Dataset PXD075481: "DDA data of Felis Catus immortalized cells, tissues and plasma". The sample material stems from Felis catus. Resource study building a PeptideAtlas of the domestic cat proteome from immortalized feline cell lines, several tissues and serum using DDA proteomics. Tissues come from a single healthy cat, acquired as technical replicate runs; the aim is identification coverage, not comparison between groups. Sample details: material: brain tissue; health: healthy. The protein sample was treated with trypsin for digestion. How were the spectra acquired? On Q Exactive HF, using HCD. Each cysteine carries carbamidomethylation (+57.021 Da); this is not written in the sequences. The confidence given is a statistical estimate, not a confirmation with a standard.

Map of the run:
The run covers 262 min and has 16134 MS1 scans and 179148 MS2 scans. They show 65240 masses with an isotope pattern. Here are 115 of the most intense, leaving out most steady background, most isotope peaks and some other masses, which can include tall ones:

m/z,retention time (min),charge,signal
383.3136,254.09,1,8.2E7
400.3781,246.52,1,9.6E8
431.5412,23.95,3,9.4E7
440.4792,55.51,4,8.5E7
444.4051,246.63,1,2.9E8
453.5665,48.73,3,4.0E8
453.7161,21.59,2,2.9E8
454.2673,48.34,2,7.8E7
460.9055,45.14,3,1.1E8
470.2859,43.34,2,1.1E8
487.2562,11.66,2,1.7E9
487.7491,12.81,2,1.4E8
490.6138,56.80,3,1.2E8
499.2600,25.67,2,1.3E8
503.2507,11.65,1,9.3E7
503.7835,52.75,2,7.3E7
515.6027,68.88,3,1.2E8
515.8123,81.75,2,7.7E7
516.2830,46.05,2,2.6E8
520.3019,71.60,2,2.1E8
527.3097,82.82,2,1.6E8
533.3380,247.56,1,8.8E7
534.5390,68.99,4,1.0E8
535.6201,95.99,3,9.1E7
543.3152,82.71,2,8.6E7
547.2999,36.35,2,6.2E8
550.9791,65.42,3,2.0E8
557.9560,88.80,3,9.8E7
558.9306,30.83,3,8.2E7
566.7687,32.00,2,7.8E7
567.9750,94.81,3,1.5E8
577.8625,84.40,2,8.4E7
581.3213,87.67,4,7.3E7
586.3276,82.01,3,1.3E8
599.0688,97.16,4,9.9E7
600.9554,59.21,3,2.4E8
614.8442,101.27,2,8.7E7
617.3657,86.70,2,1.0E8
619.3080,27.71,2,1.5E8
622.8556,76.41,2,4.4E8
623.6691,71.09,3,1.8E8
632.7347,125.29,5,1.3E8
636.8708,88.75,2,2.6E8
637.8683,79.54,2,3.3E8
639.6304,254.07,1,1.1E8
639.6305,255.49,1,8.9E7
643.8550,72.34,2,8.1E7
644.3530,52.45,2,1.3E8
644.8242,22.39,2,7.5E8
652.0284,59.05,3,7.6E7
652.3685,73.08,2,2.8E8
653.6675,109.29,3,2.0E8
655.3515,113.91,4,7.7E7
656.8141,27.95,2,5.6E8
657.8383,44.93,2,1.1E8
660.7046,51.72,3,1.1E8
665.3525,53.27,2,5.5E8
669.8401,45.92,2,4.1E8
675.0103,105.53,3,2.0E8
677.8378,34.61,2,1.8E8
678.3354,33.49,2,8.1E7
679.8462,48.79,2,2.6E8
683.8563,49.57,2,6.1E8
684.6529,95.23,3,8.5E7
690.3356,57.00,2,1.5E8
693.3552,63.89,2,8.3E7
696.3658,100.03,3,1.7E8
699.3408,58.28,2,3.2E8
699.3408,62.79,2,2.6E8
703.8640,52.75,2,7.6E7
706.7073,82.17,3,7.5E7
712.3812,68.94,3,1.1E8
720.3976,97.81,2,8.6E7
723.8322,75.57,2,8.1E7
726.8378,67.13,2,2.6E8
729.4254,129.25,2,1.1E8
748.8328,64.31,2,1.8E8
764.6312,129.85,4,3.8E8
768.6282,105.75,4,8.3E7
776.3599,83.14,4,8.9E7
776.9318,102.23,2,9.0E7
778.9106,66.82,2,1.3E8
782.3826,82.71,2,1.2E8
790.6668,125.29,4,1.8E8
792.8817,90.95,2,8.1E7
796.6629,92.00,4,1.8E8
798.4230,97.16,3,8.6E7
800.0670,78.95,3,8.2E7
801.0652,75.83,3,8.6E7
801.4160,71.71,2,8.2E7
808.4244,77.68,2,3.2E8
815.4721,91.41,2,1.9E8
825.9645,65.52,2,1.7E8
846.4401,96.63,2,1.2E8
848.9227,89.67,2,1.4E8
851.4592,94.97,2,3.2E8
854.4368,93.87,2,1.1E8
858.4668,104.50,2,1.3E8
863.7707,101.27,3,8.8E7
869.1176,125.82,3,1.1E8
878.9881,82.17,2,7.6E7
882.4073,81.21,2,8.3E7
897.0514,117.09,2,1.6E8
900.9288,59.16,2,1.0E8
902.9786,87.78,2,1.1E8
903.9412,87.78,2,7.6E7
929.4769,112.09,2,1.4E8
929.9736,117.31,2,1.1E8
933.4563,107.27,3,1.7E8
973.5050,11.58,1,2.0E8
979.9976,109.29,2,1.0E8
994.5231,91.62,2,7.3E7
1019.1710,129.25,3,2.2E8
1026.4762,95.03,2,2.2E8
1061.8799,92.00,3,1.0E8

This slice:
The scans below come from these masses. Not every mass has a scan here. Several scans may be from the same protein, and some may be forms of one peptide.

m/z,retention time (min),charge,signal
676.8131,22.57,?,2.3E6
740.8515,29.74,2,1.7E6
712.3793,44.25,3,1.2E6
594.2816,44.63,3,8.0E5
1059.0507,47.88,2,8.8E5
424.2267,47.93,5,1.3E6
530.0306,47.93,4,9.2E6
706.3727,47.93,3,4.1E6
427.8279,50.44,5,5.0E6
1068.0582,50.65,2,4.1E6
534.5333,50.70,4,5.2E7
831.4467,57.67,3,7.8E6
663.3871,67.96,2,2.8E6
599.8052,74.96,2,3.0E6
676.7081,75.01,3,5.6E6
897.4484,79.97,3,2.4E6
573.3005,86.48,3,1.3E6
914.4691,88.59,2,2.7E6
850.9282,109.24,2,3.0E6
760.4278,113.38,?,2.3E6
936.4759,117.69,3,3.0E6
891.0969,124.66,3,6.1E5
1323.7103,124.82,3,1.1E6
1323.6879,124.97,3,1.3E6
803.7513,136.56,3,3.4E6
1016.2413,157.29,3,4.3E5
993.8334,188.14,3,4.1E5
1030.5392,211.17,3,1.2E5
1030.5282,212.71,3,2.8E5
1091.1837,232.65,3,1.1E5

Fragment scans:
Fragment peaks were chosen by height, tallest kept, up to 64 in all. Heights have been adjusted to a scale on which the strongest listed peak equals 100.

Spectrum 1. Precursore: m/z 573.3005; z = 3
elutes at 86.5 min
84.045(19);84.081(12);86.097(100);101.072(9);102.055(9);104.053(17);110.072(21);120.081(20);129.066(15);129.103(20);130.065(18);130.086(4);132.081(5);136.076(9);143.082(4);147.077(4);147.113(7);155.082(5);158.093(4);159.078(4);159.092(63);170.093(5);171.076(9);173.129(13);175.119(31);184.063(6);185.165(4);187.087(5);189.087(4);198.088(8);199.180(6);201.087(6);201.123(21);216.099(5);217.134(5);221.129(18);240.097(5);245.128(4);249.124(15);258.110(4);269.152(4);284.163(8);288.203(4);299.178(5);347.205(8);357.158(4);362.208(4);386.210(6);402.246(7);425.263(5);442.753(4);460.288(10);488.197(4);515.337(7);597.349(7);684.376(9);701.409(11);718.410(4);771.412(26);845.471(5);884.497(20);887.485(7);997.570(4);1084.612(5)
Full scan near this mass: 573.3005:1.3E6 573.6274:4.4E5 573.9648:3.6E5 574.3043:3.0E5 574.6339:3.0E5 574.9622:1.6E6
Call: QSMWTSIISSHLATR (prob. 99%)
Source protein: Dihydropteridine reductase (QDPR, A0ABI7Z0V0)
Fragment matches: {"84.05": "imm. Q-17", "86.10": "imm. L/I", "101.07": "a1", "104.05": "imm. M", "110.07": "imm. H", "158.09": "y1-17", "159.09": "imm. W", "171.08": "internal TS-18", "173.13": "internal SI-28", "175.12": "y1", "189.09": "internal TS", "198.09": "b2-18", "201.12": "internal SI", "216.10": "b2", "299.18": "y5^2+", "347.21": "y3", "386.21": "y7^2+", "442.75": "y8^2+", "460.29": "y4", "597.35": "y5", "684.38": "y6", "771.41": "y7", "884.50": "y8", "1084.61": "y10"}

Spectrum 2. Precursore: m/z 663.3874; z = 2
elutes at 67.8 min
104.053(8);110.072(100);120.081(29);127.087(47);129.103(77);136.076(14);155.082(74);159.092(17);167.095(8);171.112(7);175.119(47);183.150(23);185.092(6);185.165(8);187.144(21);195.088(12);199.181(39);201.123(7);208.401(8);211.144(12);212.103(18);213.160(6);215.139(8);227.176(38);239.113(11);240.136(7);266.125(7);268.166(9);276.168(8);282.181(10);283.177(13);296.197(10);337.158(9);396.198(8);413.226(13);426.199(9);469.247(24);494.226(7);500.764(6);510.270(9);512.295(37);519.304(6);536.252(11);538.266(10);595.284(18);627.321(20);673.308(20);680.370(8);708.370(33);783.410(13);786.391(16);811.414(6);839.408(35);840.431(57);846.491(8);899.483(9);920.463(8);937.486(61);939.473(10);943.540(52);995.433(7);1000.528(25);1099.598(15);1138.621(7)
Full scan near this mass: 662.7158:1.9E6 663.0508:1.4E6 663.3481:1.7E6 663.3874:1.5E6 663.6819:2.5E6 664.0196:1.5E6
Call: ILVTLLHTMER (prob. 99%)
Source protein: Acetyl-CoA acetyltransferase 2 (HMGCLL1, A0ABI7Z4M2)
Fragment matches: {"104.05": "imm. M", "110.07": "imm. H", "175.12": "y1", "199.18": "a2", "227.18": "b2", "337.16": "y5^2+", "500.76": "y8^2+", "536.25": "y4", "673.31": "y5", "786.39": "y6", "899.48": "y7", "1000.53": "y8", "1099.60": "y9"}
Likely interfering peptide: TIDAHGLMVLPGGVDVHTR (3+, m/z 663.34): b2 215.14, y2 276.17, y3 413.23, y4 512.30, b5 538.27, b6 595.28, y5 627.32, b7 708.37, y7 783.41, b8 839.41, y8 840.43, y9 937.49

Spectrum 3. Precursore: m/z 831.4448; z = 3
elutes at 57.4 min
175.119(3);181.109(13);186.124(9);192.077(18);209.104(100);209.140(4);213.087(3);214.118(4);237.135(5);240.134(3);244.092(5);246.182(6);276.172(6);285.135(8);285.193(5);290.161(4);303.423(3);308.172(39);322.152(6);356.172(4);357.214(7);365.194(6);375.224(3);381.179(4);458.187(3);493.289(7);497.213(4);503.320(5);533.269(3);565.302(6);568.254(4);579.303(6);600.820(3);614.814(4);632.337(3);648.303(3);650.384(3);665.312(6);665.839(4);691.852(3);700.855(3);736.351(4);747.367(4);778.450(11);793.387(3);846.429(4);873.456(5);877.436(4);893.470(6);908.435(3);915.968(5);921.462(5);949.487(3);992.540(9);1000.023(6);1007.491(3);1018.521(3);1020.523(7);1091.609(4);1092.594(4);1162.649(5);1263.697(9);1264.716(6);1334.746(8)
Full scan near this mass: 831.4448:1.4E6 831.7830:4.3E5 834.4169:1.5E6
Call: AHVGKPAPDFHATAVVDGAFKEVK via the M+1 peak (prob. 99%)
Source protein: Peroxiredoxin-2 (PRDX2, A0ABI8ARQ5)
Fragment matches: {"181.11": "a2", "186.12": "internal GK", "209.10": "b2", "209.14": "internal HV-28", "213.09": "internal PD", "237.14": "internal HV", "244.09": "internal DGA", "246.18": "y2", "276.17": "internal FK", "285.14": "internal FH", "285.19": "internal VGK", "290.16": "b3-18", "308.17": "b3", "356.17": "internal FHA", "357.21": "y3-18", "365.19": "b4", "375.22": "y3", "381.18": "internal PAPD", "493.29": "b5", "497.21": "internal PDFH", "503.32": "y4", "568.25": "internal PDFHA", "579.30": "b11^2+", "614.81": "b12^2+", "650.38": "y5", "691.85": "b14-18^2+", "700.86": "b14^2+", "778.45": "y7", "873.46": "b9", "877.44": "b18-17^2+", "893.47": "y8", "915.97": "y17^2+", "921.46": "b19^2+", "992.54": "y9", "1000.02": "y19^2+", "1020.52": "b10", "1091.61": "y10", "1092.59": "y21^2+", "1162.65": "y11", "1263.70": "y12", "1334.75": "y13"}

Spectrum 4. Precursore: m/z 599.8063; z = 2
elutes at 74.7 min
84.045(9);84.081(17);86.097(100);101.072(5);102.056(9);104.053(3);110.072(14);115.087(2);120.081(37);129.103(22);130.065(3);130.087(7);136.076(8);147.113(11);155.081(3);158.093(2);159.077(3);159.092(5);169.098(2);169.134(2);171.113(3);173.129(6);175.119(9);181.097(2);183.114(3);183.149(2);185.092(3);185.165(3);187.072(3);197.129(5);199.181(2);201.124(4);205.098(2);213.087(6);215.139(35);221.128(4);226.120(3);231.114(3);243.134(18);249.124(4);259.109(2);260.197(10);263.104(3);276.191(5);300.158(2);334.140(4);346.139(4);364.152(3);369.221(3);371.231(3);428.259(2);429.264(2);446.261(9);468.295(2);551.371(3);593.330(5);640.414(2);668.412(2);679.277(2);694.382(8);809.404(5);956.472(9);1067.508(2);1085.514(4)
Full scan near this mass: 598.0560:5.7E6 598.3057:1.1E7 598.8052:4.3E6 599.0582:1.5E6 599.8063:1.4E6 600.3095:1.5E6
Call: IEFDTFGELK (prob. 99%)
Source protein: Fumarate hydratase, mitochondrial (FH, A0ABI7WHS5)
Fragment matches: {"84.05": "imm. E-18", "84.08": "imm. K-17", "86.10": "imm. L/I", "102.06": "imm. E", "120.08": "imm. F", "129.10": "y1-18", "130.09": "y1-17", "147.11": "y1", "159.08": "internal GE-28", "187.07": "internal GE", "205.10": "internal FG", "215.14": "a2", "221.13": "internal TF-28", "231.11": "internal TF-18", "243.13": "b2", "249.12": "internal TF", "260.20": "y2", "263.10": "internal FD", "300.16": "internal GEL", "334.14": "internal FGE", "346.14": "internal FDT-18", "364.15": "internal FDT", "371.23": "y3-18", "446.26": "y4", "593.33": "y5", "694.38": "y6", "809.40": "y7", "956.47": "y8", "1067.51": "y9-18", "1085.51": "y9"}

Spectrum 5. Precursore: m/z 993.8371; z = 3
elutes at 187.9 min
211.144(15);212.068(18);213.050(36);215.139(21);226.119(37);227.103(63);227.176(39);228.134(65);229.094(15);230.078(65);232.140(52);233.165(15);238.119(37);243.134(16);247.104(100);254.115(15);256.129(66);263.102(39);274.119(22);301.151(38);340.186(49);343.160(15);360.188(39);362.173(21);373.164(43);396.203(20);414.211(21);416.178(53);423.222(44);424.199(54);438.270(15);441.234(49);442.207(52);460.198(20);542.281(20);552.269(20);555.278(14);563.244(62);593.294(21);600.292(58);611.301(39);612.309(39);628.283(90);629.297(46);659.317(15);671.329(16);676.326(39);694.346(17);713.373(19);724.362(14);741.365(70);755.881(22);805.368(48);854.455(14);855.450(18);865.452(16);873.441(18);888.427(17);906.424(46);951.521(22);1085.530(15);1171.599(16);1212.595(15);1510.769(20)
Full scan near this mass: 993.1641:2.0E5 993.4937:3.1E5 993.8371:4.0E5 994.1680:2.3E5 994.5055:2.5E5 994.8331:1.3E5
Call: SNVDFLETPELTSTMLVPASWWILNN via the M+2 peak (prob. 90%)
Source protein: N-terminal EF-hand calcium binding protein 1 (NECAB1, A0ABI7YPK2)
Fragment matches: {"229.09": "y2-18", "230.08": "y2-17", "238.12": "internal PAS-18", "247.10": "y2", "256.13": "internal PAS", "301.15": "b3", "340.19": "internal PEL", "343.16": "y3-17", "360.19": "y3", "362.17": "internal VDF", "416.18": "b4", "441.23": "internal LETP", "442.21": "internal PASW", "460.20": "internal SWW", "563.24": "b5", "628.28": "internal PASWW", "676.33": "b6", "805.37": "b7", "906.42": "b8"}

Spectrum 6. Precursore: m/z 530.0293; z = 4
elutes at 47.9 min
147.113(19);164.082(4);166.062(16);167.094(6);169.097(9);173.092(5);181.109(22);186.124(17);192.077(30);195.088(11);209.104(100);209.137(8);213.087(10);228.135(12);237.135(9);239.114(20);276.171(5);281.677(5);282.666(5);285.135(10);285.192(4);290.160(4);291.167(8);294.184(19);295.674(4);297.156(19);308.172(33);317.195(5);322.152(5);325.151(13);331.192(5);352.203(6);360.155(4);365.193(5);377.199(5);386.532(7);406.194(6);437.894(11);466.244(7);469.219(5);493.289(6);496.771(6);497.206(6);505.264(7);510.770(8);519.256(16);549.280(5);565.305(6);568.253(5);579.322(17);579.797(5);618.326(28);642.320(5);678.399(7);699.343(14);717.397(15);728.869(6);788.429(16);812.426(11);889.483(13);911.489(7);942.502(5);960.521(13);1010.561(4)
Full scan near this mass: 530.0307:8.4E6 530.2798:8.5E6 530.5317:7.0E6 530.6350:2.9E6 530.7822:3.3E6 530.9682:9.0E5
Call: AHVGKPAPDFHATAVVD(-h2o)GAFK (prob. 85%)
Source protein: Peroxiredoxin-2 (PRDX2, A0ABI8ARQ5)
Fragment matches: {"147.11": "y1", "169.10": "internal PA", "173.09": "internal AT", "181.11": "a2", "186.12": "internal GK", "209.10": "b2", "213.09": "internal PD", "237.14": "internal HV", "276.17": "y2-18", "285.14": "internal FH", "285.19": "internal VGK", "290.16": "b3-18", "294.18": "y2", "295.67": "b6^2+", "308.17": "b3", "325.15": "internal VD(-h2o)GA", "331.19": "b7^2+", "360.16": "internal PDF", "365.19": "b4", "386.53": "b11^3+", "493.29": "b5", "510.77": "b10^2+", "519.26": "y5", "549.28": "y11^2+", "568.25": "internal PDFHA", "618.33": "y6", "717.40": "y7", "728.87": "y14^2+", "788.43": "y8", "889.48": "y9", "942.50": "y10-18", "960.52": "y10"}

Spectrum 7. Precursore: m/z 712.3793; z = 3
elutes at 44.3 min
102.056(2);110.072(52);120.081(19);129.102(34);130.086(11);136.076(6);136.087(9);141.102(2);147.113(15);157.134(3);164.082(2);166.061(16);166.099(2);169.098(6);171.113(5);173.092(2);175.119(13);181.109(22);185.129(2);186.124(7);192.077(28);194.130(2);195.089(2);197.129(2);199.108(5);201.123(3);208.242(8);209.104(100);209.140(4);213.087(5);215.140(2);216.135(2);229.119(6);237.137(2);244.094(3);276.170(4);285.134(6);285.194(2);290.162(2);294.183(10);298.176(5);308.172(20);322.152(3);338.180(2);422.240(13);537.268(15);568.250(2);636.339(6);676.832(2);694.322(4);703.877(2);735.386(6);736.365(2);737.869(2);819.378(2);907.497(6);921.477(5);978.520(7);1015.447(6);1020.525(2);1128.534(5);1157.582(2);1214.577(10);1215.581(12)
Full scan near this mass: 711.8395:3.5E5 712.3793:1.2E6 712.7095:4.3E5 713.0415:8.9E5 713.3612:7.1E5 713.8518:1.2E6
Against scan 6, the neutral mass is about 18.03 Da heavier. The peaks in common include scan 6's b2, b3, y1 and y2. Shifted by that mass, divided by the ion's charge: scan 6's y6 to 636.34, y9 to 907.50, y14^2+ to 737.87.
Call: AHVGKPAPDFHATAVVDGAFK (prob. 99%)
Source protein: Peroxiredoxin-2 (PRDX2, A0ABI8ARQ5)
Fragment matches: {"110.07": "imm. H", "120.08": "imm. F", "129.10": "y1-18", "130.09": "y1-17", "141.10": "internal PA-28", "147.11": "y1", "169.10": "internal PA", "171.11": "internal AV", "173.09": "internal AT", "181.11": "a2", "186.12": "internal GK", "209.10": "b2", "209.14": "internal HV-28", "213.09": "internal PD", "237.14": "internal HV", "244.09": "internal DGA", "276.17": "y2-18", "285.13": "internal FH", "285.19": "internal VGK", "290.16": "b3-18", "294.18": "y2", "308.17": "b3", "422.24": "y4", "537.27": "y5", "568.25": "internal PDFHA", "636.34": "y6", "737.87": "y14^2+", "907.50": "y9", "921.48": "b19^2+", "978.52": "y10", "1020.53": "b10", "1157.58": "b11"}

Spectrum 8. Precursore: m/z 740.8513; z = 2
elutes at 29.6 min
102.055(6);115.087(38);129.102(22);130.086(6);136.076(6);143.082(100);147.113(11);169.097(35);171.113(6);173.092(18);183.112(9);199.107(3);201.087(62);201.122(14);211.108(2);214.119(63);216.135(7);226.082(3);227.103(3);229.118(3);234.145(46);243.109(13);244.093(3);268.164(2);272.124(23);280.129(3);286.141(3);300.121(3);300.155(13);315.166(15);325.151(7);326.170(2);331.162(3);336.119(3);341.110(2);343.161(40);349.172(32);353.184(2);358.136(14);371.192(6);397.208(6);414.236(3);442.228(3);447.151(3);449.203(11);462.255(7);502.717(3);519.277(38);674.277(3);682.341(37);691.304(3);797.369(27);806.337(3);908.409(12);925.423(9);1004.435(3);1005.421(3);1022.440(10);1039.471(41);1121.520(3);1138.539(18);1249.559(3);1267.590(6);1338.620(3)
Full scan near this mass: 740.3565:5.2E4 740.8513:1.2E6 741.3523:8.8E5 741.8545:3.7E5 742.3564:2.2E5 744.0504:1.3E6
Call: AAAEVNQDYGLDSK (prob. 99%)
Source protein: Fumarate hydratase, mitochondrial (FH, A0ABI7WHS5)
Fragment matches: {"102.06": "imm. E", "115.09": "a2", "129.10": "y1-18", "130.09": "y1-17", "136.08": "imm. Y", "143.08": "b2", "147.11": "y1", "171.11": "internal GL", "173.09": "internal AE-28", "201.09": "internal AE", "201.12": "internal EV-28", "211.11": "internal EV-18", "214.12": "b3", "216.14": "y2-18", "229.12": "internal EV", "234.15": "y2", "243.11": "internal NQ", "244.09": "internal QD", "272.12": "internal AAE", "286.14": "internal GLD", "300.16": "internal AEV", "315.17": "a4", "325.15": "b4-18", "331.16": "y3-18", "336.12": "internal DYG", "343.16": "b4", "349.17": "y3", "358.14": "internal NQD", "371.19": "internal AAEV", "414.24": "a5", "442.23": "b5", "449.20": "internal DYGL", "462.26": "y4", "519.28": "y5", "682.34": "y6", "797.37": "y7", "908.41": "y8-17", "925.42": "y8", "1022.44": "y9-17", "1039.47": "y9", "1121.52": "y10-17", "1138.54": "y10", "1267.59": "y11", "1338.62": "y12"}

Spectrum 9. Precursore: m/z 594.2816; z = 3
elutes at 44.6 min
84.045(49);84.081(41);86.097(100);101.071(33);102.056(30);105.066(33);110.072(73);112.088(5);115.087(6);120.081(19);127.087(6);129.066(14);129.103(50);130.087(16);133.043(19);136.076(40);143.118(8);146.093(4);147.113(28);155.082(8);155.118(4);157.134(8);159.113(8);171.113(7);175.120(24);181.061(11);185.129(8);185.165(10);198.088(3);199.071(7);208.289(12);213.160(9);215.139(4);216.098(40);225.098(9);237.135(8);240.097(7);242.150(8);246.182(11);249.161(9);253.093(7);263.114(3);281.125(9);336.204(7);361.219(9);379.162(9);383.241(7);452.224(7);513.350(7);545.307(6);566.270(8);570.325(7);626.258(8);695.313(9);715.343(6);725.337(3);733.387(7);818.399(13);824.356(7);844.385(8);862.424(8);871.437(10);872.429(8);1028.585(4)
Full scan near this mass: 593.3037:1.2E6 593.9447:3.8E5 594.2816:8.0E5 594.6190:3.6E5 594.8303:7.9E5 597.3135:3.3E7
Call: VVHSYEELEENYNR (prob. 99%)
Source protein: pyruvate carboxylase (PC, A0ABI8ASF2)
Fragment matches: {"84.05": "imm. E-18", "86.10": "imm. L/I", "102.06": "imm. E", "110.07": "imm. H", "112.09": "imm. R-17", "136.08": "imm. Y", "175.12": "y1", "336.20": "b3", "452.22": "y3", "566.27": "y4", "695.31": "y5", "715.34": "b6", "824.36": "y6", "844.39": "b7"}

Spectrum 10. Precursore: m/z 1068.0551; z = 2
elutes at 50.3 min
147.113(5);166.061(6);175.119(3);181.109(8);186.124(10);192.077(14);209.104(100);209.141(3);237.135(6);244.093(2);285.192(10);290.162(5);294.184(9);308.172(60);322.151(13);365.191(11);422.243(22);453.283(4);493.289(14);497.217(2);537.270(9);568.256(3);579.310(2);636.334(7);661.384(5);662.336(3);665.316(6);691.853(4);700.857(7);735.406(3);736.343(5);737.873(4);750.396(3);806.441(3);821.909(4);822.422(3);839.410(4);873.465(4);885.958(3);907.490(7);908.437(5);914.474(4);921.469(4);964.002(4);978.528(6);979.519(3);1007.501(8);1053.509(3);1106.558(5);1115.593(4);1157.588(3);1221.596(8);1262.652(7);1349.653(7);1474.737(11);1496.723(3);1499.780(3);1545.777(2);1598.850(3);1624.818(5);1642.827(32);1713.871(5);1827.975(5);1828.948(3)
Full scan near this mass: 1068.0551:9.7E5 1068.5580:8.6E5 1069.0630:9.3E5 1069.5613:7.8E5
Same neutral mass as scan 7, at another charge, but 6 min later. Recurring here: scan 7's y1, y2, y4, y5, y6, y9, y10 and y14^2+.
Call: AHVGKPAPDFHATAVVDGAFK (prob. 99%)
Source protein: Peroxiredoxin-2 (PRDX2, A0ABI8ARQ5)
Fragment matches: {"147.11": "y1", "181.11": "a2", "186.12": "internal GK", "209.10": "b2", "209.14": "internal HV-28", "237.14": "internal HV", "244.09": "internal DGA", "285.19": "internal VGK", "290.16": "b3-18", "294.18": "y2", "308.17": "b3", "365.19": "b4", "422.24": "y4", "493.29": "b5", "497.22": "internal PDFH", "537.27": "y5", "568.26": "internal PDFHA", "636.33": "y6", "661.38": "b7", "691.85": "b14-18^2+", "700.86": "b14^2+", "735.41": "y7", "737.87": "y14^2+", "750.40": "b15^2+", "806.44": "y8", "821.91": "y16^2+", "873.47": "b9", "885.96": "b18^2+", "907.49": "y9", "914.47": "y18^2+", "921.47": "b19^2+", "964.00": "y19^2+", "978.53": "y10", "1115.59": "y11", "1157.59": "b11", "1262.65": "y12", "1474.74": "y14", "1499.78": "b15", "1545.78": "y15", "1598.85": "b16", "1624.82": "y16-18", "1642.83": "y16", "1713.87": "b17"}

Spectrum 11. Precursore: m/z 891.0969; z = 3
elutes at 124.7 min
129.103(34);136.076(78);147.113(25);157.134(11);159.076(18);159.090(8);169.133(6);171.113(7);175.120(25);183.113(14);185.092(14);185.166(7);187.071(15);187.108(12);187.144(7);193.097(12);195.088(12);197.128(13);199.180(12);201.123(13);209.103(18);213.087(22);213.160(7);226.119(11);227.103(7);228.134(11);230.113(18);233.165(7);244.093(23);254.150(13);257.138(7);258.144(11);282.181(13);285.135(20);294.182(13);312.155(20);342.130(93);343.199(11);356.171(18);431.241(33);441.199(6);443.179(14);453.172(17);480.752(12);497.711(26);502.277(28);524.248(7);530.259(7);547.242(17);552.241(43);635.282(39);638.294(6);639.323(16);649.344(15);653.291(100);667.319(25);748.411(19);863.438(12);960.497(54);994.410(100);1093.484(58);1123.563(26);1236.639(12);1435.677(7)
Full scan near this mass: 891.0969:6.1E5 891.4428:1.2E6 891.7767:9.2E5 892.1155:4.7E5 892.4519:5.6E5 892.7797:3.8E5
Call: HGEEVTPEDVLSAAIYPDVFAHFK (prob. 99%)
Source protein: pyruvate carboxylase (PC, A0ABI8ASF2)
Fragment matches: {"129.10": "y1-18", "136.08": "imm. Y", "147.11": "y1", "159.08": "internal SA", "183.11": "internal VT-18", "185.09": "internal PD-28", "185.17": "internal VL-28", "187.07": "internal GE", "195.09": "b2", "201.12": "internal VT", "209.10": "internal AH", "213.09": "internal PD", "213.16": "internal VL", "227.10": "internal PE", "230.11": "internal SAA", "257.14": "internal HF-28", "285.14": "internal HF", "294.18": "y2", "312.16": "internal PDV", "342.13": "internal PED", "343.20": "internal LSAA", "356.17": "internal FAH", "431.24": "y3", "441.20": "internal PEDV", "443.18": "internal TPED", "453.17": "b4", "480.75": "y8^2+", "497.71": "b9^2+", "502.28": "y4", "524.25": "a5", "530.26": "internal PDVFA", "547.24": "b10^2+", "552.24": "b5", "635.28": "b6-18", "638.29": "b12-18^2+", "649.34": "y5", "653.29": "b6", "667.32": "internal PDVFAH", "748.41": "y6", "863.44": "y7", "960.50": "y8", "994.41": "b9", "1093.48": "b10", "1123.56": "y9", "1236.64": "y10", "1435.68": "b14"}

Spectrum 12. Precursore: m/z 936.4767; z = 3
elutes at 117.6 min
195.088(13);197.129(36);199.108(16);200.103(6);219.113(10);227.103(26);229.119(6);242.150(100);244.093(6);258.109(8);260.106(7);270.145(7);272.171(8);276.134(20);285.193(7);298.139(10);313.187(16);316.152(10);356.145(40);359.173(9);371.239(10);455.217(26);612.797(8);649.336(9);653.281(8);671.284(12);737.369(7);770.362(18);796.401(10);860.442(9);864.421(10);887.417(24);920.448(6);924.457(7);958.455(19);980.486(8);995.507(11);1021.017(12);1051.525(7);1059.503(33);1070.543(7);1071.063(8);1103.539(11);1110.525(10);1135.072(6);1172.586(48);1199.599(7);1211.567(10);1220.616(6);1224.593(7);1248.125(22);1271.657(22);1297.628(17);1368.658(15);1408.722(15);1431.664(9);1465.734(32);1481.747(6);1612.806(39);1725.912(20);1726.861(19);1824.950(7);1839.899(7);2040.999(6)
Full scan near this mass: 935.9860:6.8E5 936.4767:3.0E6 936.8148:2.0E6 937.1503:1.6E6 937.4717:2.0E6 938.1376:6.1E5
Call: AAVAPEEVSEVIFGHVLTAGCGQNPVR (prob. 99%)
Source protein: Acetyl-CoA acetyltransferase 2 (HMGCLL1, A0ABI7Z4M2)
Fragment matches: {"195.09": "internal GH", "197.13": "internal PV", "199.11": "internal PE-28", "227.10": "internal PE", "229.12": "internal EV", "242.15": "b3", "285.19": "a4", "298.14": "internal APE", "313.19": "b4", "316.15": "internal EVS", "356.15": "internal PEE", "371.24": "y3", "455.22": "internal PEEV", "887.42": "y8", "958.46": "y9", "1021.02": "y19^2+", "1059.50": "y10", "1070.54": "y20^2+", "1135.07": "y21^2+", "1172.59": "y11", "1199.60": "y22^2+", "1248.13": "y23^2+", "1271.66": "y12", "1408.72": "y13", "1465.73": "y14", "1612.81": "y15", "1824.95": "y17"}

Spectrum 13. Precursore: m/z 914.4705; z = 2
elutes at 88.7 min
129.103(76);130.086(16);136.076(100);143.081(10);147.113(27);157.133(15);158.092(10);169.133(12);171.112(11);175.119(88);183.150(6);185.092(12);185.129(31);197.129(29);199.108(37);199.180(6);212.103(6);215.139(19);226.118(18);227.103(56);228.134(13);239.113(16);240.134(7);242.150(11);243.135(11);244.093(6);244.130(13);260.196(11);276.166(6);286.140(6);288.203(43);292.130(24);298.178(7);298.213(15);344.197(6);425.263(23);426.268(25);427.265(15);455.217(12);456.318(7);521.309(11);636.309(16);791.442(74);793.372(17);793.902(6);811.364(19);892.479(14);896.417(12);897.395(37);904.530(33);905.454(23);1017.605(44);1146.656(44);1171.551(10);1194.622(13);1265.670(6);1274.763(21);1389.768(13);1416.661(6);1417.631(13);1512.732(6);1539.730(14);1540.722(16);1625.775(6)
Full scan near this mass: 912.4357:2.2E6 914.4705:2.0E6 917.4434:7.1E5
Call: AGYFDKEIIPVFVSSR (prob. 90%)
Source protein: Acetyl-CoA acetyltransferase 2 (HMGCLL1, A0ABI7Z4M2)
Fragment matches: {"136.08": "imm. Y", "158.09": "y1-17", "175.12": "y1", "292.13": "b3", "344.20": "internal PVF", "791.44": "y7", "811.36": "b7", "904.53": "y8", "1017.61": "y9", "1146.66": "y10", "1389.77": "y12"}

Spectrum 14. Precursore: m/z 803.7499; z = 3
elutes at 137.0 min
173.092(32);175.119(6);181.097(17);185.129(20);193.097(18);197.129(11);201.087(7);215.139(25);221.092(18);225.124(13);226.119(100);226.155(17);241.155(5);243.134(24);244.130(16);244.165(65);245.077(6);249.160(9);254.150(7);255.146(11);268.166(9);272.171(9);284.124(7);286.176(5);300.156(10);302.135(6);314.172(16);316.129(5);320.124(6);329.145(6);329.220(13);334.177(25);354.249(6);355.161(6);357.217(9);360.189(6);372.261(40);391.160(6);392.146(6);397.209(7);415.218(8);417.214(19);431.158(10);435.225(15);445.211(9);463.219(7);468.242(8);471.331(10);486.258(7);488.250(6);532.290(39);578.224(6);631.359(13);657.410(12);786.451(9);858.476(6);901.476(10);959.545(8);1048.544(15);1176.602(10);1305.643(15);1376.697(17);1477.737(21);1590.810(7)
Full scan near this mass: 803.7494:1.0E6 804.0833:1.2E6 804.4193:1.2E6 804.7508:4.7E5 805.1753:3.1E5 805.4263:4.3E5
Call: ATAIELGYLTAEQFDEWVKPK (prob. 99%)
Source protein: Fumarate hydratase, mitochondrial (FH, A0ABI7WHS5)
Fragment matches: {"173.09": "b2", "185.13": "internal AI", "193.10": "internal GY-28", "197.13": "internal LT-18", "201.09": "internal AE", "215.14": "internal LT", "221.09": "internal GY", "225.12": "internal IE-18", "226.12": "b3-18", "226.16": "y2-18", "243.13": "internal IE", "244.13": "b3", "244.17": "y2", "245.08": "internal DE", "268.17": "internal TAI-18", "284.12": "internal TAE-18", "286.18": "internal TAI", "300.16": "internal ELG", "302.14": "internal TAE", "314.17": "internal AIE", "316.13": "internal EW", "329.15": "internal AEQ", "329.22": "a4", "334.18": "internal LGY", "354.25": "y3-18", "357.22": "b4", "372.26": "y3", "391.16": "internal QFD", "392.15": "internal FDE", "415.22": "internal TAIE", "431.16": "internal DEW", "435.23": "internal GYLT", "463.22": "internal ELGY", "468.24": "b5-18", "471.33": "y4", "486.26": "b5", "578.22": "internal FDEW", "657.41": "y5", "786.45": "y6", "901.48": "y7", "1048.54": "y8", "1176.60": "y9", "1305.64": "y10", "1376.70": "y11", "1477.74": "y12", "1590.81": "y13"}

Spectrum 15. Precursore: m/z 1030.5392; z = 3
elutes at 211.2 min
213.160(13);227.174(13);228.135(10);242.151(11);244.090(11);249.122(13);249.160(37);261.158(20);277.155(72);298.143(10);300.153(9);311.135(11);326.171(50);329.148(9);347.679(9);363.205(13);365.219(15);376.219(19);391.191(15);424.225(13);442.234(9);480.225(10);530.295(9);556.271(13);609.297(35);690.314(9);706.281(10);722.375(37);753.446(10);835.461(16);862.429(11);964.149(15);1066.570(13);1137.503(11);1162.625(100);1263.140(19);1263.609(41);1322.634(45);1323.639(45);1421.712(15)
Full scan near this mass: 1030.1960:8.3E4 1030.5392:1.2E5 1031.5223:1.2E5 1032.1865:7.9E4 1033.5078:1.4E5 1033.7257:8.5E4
Call: YLVLFFYPLDFTFVCPTEIIAFSER via the M+2 peak (prob. 90%)
Source protein: Peroxiredoxin-2 (PRDX2, A0ABI8ARQ5)
Fragment matches: {"213.16": "internal LV", "227.17": "internal II", "249.12": "internal FT", "249.16": "a2", "261.16": "internal LF", "277.16": "b2", "311.14": "internal FY", "326.17": "internal PLD", "376.22": "b3", "391.19": "y3", "609.30": "y5", "722.38": "y6", "835.46": "y7", "1162.63": "y10", "1322.63": "y11", "1323.64": "y11 isotope", "1421.71": "y12"}

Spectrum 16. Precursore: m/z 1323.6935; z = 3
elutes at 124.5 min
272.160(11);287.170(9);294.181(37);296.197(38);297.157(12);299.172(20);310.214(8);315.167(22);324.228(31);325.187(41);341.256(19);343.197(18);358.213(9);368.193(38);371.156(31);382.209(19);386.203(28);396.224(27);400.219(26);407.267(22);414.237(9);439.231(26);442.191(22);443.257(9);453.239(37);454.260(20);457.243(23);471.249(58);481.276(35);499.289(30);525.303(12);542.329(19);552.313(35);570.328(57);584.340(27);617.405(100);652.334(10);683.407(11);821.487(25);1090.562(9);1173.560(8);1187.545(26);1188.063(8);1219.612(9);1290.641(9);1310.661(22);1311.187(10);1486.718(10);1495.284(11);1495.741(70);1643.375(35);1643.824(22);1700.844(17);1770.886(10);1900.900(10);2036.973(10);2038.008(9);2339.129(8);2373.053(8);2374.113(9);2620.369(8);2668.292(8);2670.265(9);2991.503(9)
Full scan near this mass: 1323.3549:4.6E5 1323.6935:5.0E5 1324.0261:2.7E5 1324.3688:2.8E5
Call: AIAISAGVPVVPGTDAPITSLHEAHEFSN(deam)TYGFPIIFK via the M+1 peak (prob. 90%)
Source protein: pyruvate carboxylase (PC, A0ABI8ASF2)
Fragment matches: {"272.16": "internal AIS", "294.18": "y2", "296.20": "internal VPV", "315.17": "internal SAGV", "324.23": "internal PII", "325.19": "internal AGVP", "343.20": "internal AISA", "358.21": "internal FPI", "371.16": "internal PGTD", "407.27": "y3", "439.23": "internal TSLH", "442.19": "internal PGTDA", "584.34": "b7", "617.41": "y5", "683.41": "b8", "821.49": "y7", "1310.66": "y23^2+", "1486.72": "y27-18^2+", "1495.74": "y27^2+", "1700.84": "y14", "1900.90": "y16", "2038.01": "y17", "2339.13": "y20"}

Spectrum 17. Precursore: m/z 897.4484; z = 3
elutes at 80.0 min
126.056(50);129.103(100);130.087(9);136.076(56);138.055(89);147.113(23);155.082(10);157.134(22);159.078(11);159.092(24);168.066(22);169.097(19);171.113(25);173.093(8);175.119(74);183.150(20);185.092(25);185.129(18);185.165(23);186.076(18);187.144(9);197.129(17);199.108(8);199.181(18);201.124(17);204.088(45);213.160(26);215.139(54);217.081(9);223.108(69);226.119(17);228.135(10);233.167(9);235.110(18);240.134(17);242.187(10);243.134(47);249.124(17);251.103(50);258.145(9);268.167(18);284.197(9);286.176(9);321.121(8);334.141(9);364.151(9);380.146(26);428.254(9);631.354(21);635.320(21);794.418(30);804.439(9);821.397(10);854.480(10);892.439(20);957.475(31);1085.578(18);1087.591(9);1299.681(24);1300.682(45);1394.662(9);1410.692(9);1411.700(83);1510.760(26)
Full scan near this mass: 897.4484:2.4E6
Call: IEFDTFGELKVPNDKYYGAQTVR (prob. 90%)
Source protein: Fumarate hydratase, mitochondrial (FH, A0ABI7WHS5)
Fragment matches: {"136.08": "imm. Y", "175.12": "y1", "215.14": "a2", "243.13": "b2", "334.14": "internal FGE", "364.15": "internal FDT", "428.25": "internal GELK", "631.35": "y6", "794.42": "y7", "957.48": "y8", "1085.58": "y9", "1394.66": "y12-17", "1411.70": "y12", "1510.76": "y13"}

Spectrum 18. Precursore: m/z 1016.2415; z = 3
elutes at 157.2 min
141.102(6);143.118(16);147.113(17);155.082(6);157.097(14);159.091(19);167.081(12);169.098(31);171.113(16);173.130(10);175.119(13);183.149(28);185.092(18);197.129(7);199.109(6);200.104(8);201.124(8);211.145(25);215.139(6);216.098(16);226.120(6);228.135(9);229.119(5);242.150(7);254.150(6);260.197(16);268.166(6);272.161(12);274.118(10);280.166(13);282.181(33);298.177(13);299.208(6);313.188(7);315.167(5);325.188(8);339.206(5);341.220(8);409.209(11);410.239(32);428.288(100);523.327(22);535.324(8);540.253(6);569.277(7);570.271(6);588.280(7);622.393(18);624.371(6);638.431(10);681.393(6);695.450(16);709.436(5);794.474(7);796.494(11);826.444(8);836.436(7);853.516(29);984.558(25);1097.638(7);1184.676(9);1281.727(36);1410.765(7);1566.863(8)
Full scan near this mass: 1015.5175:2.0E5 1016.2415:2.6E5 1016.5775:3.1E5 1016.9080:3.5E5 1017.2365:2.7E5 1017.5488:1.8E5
Call: GLTPLAQIVSWSQVGVEPSIMGTGPIPAIK (prob. 99%)
Source protein: Acetyl-CoA acetyltransferase 2 (HMGCLL1, A0ABI7Z4M2)
Fragment matches: {"141.10": "internal PA-28", "143.12": "a2", "147.11": "y1", "155.08": "internal GP", "157.10": "internal VG", "159.09": "imm. W", "167.08": "internal PS-18", "169.10": "internal PA", "171.11": "b2", "173.13": "internal SI-28", "183.15": "internal PL-28", "185.09": "internal PS", "197.13": "internal LT-18", "199.11": "internal TP", "200.10": "internal AQ", "201.12": "internal SI", "211.15": "internal PL", "215.14": "internal LT", "216.10": "internal SQ", "228.14": "internal QV", "229.12": "internal VE", "242.15": "internal QI", "254.15": "b3-18", "260.20": "y2", "268.17": "internal GPI", "272.16": "b3", "274.12": "internal SW", "280.17": "internal PSI-18", "282.18": "internal PLA", "298.18": "internal PSI", "313.19": "internal LAQ", "315.17": "internal SQV", "341.22": "internal QIV", "410.24": "internal PLAQ", "428.29": "y4", "523.33": "internal PLAQI", "535.32": "b6-18", "622.39": "internal PLAQIV", "638.43": "y6", "681.39": "b7", "695.45": "y7", "794.47": "b8", "796.49": "y8", "853.52": "y9", "984.56": "y10", "1097.64": "y11", "1184.68": "y12", "1281.73": "y13", "1410.77": "y14", "1566.86": "y16"}

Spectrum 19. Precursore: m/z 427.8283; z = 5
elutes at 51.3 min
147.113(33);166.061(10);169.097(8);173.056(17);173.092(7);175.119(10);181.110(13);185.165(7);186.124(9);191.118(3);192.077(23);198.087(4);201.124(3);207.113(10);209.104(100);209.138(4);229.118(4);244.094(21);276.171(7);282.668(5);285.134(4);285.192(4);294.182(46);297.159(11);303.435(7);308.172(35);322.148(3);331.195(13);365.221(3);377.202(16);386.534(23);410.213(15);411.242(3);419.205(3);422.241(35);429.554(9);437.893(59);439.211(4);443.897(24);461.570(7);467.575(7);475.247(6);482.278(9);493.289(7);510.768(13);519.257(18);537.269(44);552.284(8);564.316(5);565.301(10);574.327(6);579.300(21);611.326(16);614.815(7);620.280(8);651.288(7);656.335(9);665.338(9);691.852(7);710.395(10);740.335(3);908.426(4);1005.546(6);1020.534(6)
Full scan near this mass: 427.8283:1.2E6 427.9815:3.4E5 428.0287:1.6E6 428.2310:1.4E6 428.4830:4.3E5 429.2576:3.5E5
Same neutral mass as scan 10, at another charge. The peaks in common include that scan's b2, b3, b5, y1, y2, y4 and y5.
Call: AHVGKPAPDFHATAVVDGAFK (prob. 99%)
Source protein: Peroxiredoxin-2 (PRDX2, A0ABI8ARQ5)
Fragment matches: {"147.11": "y1", "169.10": "internal PA", "173.06": "internal DG", "173.09": "internal AT", "181.11": "a2", "186.12": "internal GK", "209.10": "b2", "244.09": "internal DGA", "276.17": "y2-18", "285.13": "internal FH", "285.19": "internal VGK", "294.18": "y2", "308.17": "b3", "331.20": "b7^2+", "365.22": "y3", "386.53": "b11^3+", "410.21": "b12^3+", "422.24": "y4", "443.90": "b13^3+", "467.58": "b14^3+", "493.29": "b5", "510.77": "b10^2+", "519.26": "y5-18", "537.27": "y5", "579.30": "b11^2+", "614.82": "b12^2+", "656.34": "b13-18^2+", "665.34": "b13^2+", "691.85": "b14-18^2+", "1020.53": "b10"}

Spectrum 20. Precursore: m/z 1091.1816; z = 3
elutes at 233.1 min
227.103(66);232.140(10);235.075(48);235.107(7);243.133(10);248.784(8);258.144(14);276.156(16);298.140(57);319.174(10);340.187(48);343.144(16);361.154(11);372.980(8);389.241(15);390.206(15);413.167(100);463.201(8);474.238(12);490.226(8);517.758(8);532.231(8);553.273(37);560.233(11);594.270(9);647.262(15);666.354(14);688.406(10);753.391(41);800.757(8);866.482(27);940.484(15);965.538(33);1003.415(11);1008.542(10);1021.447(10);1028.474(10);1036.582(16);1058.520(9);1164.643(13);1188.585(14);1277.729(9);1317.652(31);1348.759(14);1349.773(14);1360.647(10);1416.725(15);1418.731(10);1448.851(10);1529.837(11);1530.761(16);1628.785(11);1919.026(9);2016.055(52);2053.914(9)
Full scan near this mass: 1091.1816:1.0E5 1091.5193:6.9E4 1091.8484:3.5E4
Call: SM(ox)PEADFSSWTPLEFLVETFHDWIIEK via the M+1 peak (prob. 90%)
Source protein: Dihydropteridine reductase (QDPR, A0ABI7Z0V0)
Fragment matches: {"235.08": "b2", "258.14": "y2-18", "276.16": "y2", "298.14": "internal PEA", "340.19": "internal PLE", "343.14": "internal SSW-18", "361.15": "internal SSW", "389.24": "y3", "390.21": "internal LEF", "413.17": "internal PEAD", "560.23": "internal PEADF", "688.41": "y5", "940.48": "y7", "1008.54": "y16^2+", "1317.65": "y10", "1416.73": "y11", "1919.03": "y15", "2016.06": "y16"}

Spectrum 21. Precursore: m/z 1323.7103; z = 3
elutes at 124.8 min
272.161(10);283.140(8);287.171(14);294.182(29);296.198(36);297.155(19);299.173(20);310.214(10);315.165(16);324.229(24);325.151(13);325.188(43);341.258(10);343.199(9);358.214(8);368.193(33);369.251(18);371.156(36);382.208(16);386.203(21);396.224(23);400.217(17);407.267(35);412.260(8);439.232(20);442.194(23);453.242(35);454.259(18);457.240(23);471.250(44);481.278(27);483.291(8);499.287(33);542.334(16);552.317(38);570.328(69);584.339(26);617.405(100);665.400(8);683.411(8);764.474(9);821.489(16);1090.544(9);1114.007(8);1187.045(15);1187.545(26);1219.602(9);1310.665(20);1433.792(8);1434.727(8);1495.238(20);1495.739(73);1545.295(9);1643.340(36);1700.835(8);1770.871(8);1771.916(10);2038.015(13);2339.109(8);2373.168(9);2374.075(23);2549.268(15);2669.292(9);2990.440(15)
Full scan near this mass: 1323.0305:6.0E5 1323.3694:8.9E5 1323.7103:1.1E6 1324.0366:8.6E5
Call: AIAISAGVPVVPGTDAPITSLHEAHEFSN(deam)TYGFPIIFK via the M+1 peak (prob. 90%)
Source protein: pyruvate carboxylase (PC, A0ABI8ASF2)
Fragment matches: {"272.16": "internal AIS", "294.18": "y2", "296.20": "internal VPV", "315.17": "internal SAGV", "324.23": "internal PII", "325.19": "internal AGVP", "341.26": "a4", "343.20": "internal AISA", "358.21": "internal FPI", "369.25": "b4", "371.16": "internal PGTD", "407.27": "y3", "439.23": "internal TSLH", "442.19": "internal PGTDA", "584.34": "b7", "617.41": "y5", "665.40": "b8-18", "683.41": "b8", "764.47": "y6", "821.49": "y7", "1310.67": "y23^2+", "1434.73": "y12", "1495.74": "y27^2+", "1643.34": "y30^2+", "1700.84": "y14", "2549.27": "y22", "2990.44": "y27"}

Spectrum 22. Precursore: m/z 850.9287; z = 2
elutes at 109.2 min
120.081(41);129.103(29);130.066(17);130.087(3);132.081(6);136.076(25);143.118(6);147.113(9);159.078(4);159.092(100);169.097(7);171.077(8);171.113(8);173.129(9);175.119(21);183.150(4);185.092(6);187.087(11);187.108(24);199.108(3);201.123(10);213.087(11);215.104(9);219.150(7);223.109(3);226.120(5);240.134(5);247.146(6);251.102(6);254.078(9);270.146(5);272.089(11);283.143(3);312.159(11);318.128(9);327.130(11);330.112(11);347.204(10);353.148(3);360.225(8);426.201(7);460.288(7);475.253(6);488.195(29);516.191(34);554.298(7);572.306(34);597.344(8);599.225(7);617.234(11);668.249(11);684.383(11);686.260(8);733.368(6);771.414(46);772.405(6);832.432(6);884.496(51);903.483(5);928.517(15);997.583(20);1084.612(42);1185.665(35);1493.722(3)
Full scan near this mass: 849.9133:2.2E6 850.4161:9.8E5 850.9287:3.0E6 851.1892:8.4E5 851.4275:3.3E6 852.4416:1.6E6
Against scan 1, the neutral mass is about 17.04 Da lighter. Shared peaks include that scan's y1, y3, y4, y5, y6, y7, y8 and y10.
Call: (pyro)-QSMWTSIISSHLATR (prob. 99%)
Source protein: Dihydropteridine reductase (QDPR, A0ABI7Z0V0)
Fragment matches: {"159.09": "imm. W", "171.08": "a2", "173.13": "internal SI-28", "175.12": "y1", "201.12": "internal SI", "318.13": "internal MW", "330.11": "b3", "347.20": "y3", "460.29": "y4", "488.20": "a4", "516.19": "b4", "597.34": "y5", "599.23": "b5-18", "617.23": "b5", "684.38": "y6", "686.26": "b6-18", "771.41": "y7", "884.50": "y8", "997.58": "y9", "1084.61": "y10", "1185.67": "y11"}

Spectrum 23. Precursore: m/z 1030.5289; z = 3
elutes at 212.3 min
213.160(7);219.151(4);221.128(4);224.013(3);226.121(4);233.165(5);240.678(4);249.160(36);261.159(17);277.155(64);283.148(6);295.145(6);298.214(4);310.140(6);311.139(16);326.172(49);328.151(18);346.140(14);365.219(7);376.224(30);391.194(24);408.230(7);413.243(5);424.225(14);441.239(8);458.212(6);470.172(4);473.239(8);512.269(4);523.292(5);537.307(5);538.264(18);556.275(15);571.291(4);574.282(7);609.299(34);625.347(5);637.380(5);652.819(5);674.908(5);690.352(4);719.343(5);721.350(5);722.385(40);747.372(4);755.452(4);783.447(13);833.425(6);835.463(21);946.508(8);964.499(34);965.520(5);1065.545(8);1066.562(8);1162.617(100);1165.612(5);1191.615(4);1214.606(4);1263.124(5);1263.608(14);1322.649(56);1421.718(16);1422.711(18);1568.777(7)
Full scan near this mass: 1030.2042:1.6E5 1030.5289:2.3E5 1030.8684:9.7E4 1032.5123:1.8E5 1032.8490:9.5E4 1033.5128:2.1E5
Call: YLVLFFYPLDFTFVCPTEIIAFSER via the M+2 peak (prob. 98%)
Source protein: Peroxiredoxin-2 (PRDX2, A0ABI8ARQ5)
Fragment matches: {"213.16": "internal LV", "233.17": "internal LF-28", "249.16": "a2", "261.16": "internal LF", "277.16": "b2", "295.15": "internal FF", "298.21": "internal IIA", "310.14": "internal PTE-18", "311.14": "internal FY", "326.17": "internal PLD", "328.15": "internal PTE", "376.22": "b3", "391.19": "y3", "408.23": "internal LFF", "441.24": "internal PTEI", "473.24": "internal PLDF", "538.26": "y4", "571.29": "internal LFFY", "609.30": "y5", "652.82": "y11-18^2+", "722.39": "y6", "755.45": "a6", "783.45": "b6", "835.46": "y7", "946.51": "b7", "964.50": "y8", "1065.55": "y9", "1162.62": "y10", "1322.65": "y11", "1421.72": "y12", "1422.71": "y12 isotope", "1568.78": "y13"}

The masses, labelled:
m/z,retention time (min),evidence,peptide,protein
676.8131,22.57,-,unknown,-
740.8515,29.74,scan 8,AAAEVNQDYGLDSK,"Fumarate hydratase, mitochondrial (A0ABI7WHS5)"
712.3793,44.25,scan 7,AHVGKPAPDFHATAVVDGAFK,PRDX2
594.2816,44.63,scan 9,VVHSYEELEENYNR,pyruvate carboxylase (A0ABI8ASF2)
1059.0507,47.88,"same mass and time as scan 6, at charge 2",AHVGKPAPDFHATAVVD(-h2o)GAFK,PRDX2
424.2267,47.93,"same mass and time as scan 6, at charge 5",AHVGKPAPDFHATAVVD(-h2o)GAFK,PRDX2
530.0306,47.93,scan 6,AHVGKPAPDFHATAVVD(-h2o)GAFK,PRDX2
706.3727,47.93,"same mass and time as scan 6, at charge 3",AHVGKPAPDFHATAVVD(-h2o)GAFK,PRDX2
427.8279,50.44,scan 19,AHVGKPAPDFHATAVVDGAFK,PRDX2
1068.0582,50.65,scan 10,AHVGKPAPDFHATAVVDGAFK,PRDX2
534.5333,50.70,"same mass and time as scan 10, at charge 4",AHVGKPAPDFHATAVVDGAFK,PRDX2
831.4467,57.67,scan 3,AHVGKPAPDFHATAVVDGAFKEVK via the M+1 peak,PRDX2
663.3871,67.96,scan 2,ILVTLLHTMER,HMGCLL1
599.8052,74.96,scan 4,IEFDTFGELK,"Fumarate hydratase, mitochondrial (A0ABI7WHS5)"
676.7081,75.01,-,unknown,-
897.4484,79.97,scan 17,IEFDTFGELKVPNDKYYGAQTVR,"Fumarate hydratase, mitochondrial (A0ABI7WHS5)"
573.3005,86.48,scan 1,QSMWTSIISSHLATR,QDPR
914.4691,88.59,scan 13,AGYFDKEIIPVFVSSR,HMGCLL1
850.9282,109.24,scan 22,(pyro)-QSMWTSIISSHLATR,QDPR
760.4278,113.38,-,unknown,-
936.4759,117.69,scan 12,AAVAPEEVSEVIFGHVLTAGCGQNPVR,HMGCLL1
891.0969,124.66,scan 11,HGEEVTPEDVLSAAIYPDVFAHFK,pyruvate carboxylase (A0ABI8ASF2)
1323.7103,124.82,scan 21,AIAISAGVPVVPGTDAPITSLHEAHEFSN(deam)TYGFPIIFK via the M+1 peak,pyruvate carboxylase (A0ABI8ASF2)
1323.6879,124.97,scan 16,AIAISAGVPVVPGTDAPITSLHEAHEFSN(deam)TYGFPIIFK via the M+1 peak,pyruvate carboxylase (A0ABI8ASF2)
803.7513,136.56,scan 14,ATAIELGYLTAEQFDEWVKPK,"Fumarate hydratase, mitochondrial (A0ABI7WHS5)"
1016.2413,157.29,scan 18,GLTPLAQIVSWSQVGVEPSIMGTGPIPAIK,HMGCLL1
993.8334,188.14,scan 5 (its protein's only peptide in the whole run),SNVDFLETPELTSTMLVPASWWILNN via the M+2 peak,NECAB1 (rests on one peptide)
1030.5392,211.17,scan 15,YLVLFFYPLDFTFVCPTEIIAFSER via the M+2 peak,PRDX2
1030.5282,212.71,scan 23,YLVLFFYPLDFTFVCPTEIIAFSER via the M+2 peak,PRDX2
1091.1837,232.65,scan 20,SM(ox)PEADFSSWTPLEFLVETFHDWIIEK via the M+1 peak,QDPR

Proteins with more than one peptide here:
- Scans 1, 20 and 22: 2 peptides of Dihydropteridine reductase (QDPR, A0ABI7Z0V0). These scans cover residues 108-122 and 191-217 of its 242 residues.
- Scans 2, 12, 13 and 18: 4 peptides of Acetyl-CoA acetyltransferase 2 (HMGCLL1, A0ABI7Z4M2). These scans cover residues 164-190, 314-329, 392-421 and 481-491 of its 516 residues.
- Scans 3, 6, 7, 10, 15, 19 and 23: 3 peptides of Peroxiredoxin-2 (PRDX2, A0ABI8ARQ5). These scans cover residues 6-29 and 37-61 of its 198 residues.
- Scans 4, 8, 14 and 17: 4 peptides of Fumarate hydratase, mitochondrial (FH, A0ABI7WHS5). These scans cover residues 74-96, 124-137 and 506-526 of its 532 residues.
- Scans 9, 11, 16 and 21: 3 peptides of pyruvate carboxylase (PC, A0ABI8ASF2). These scans cover residues 222-259, 271-284 and 1063-1086 of its 1243 residues.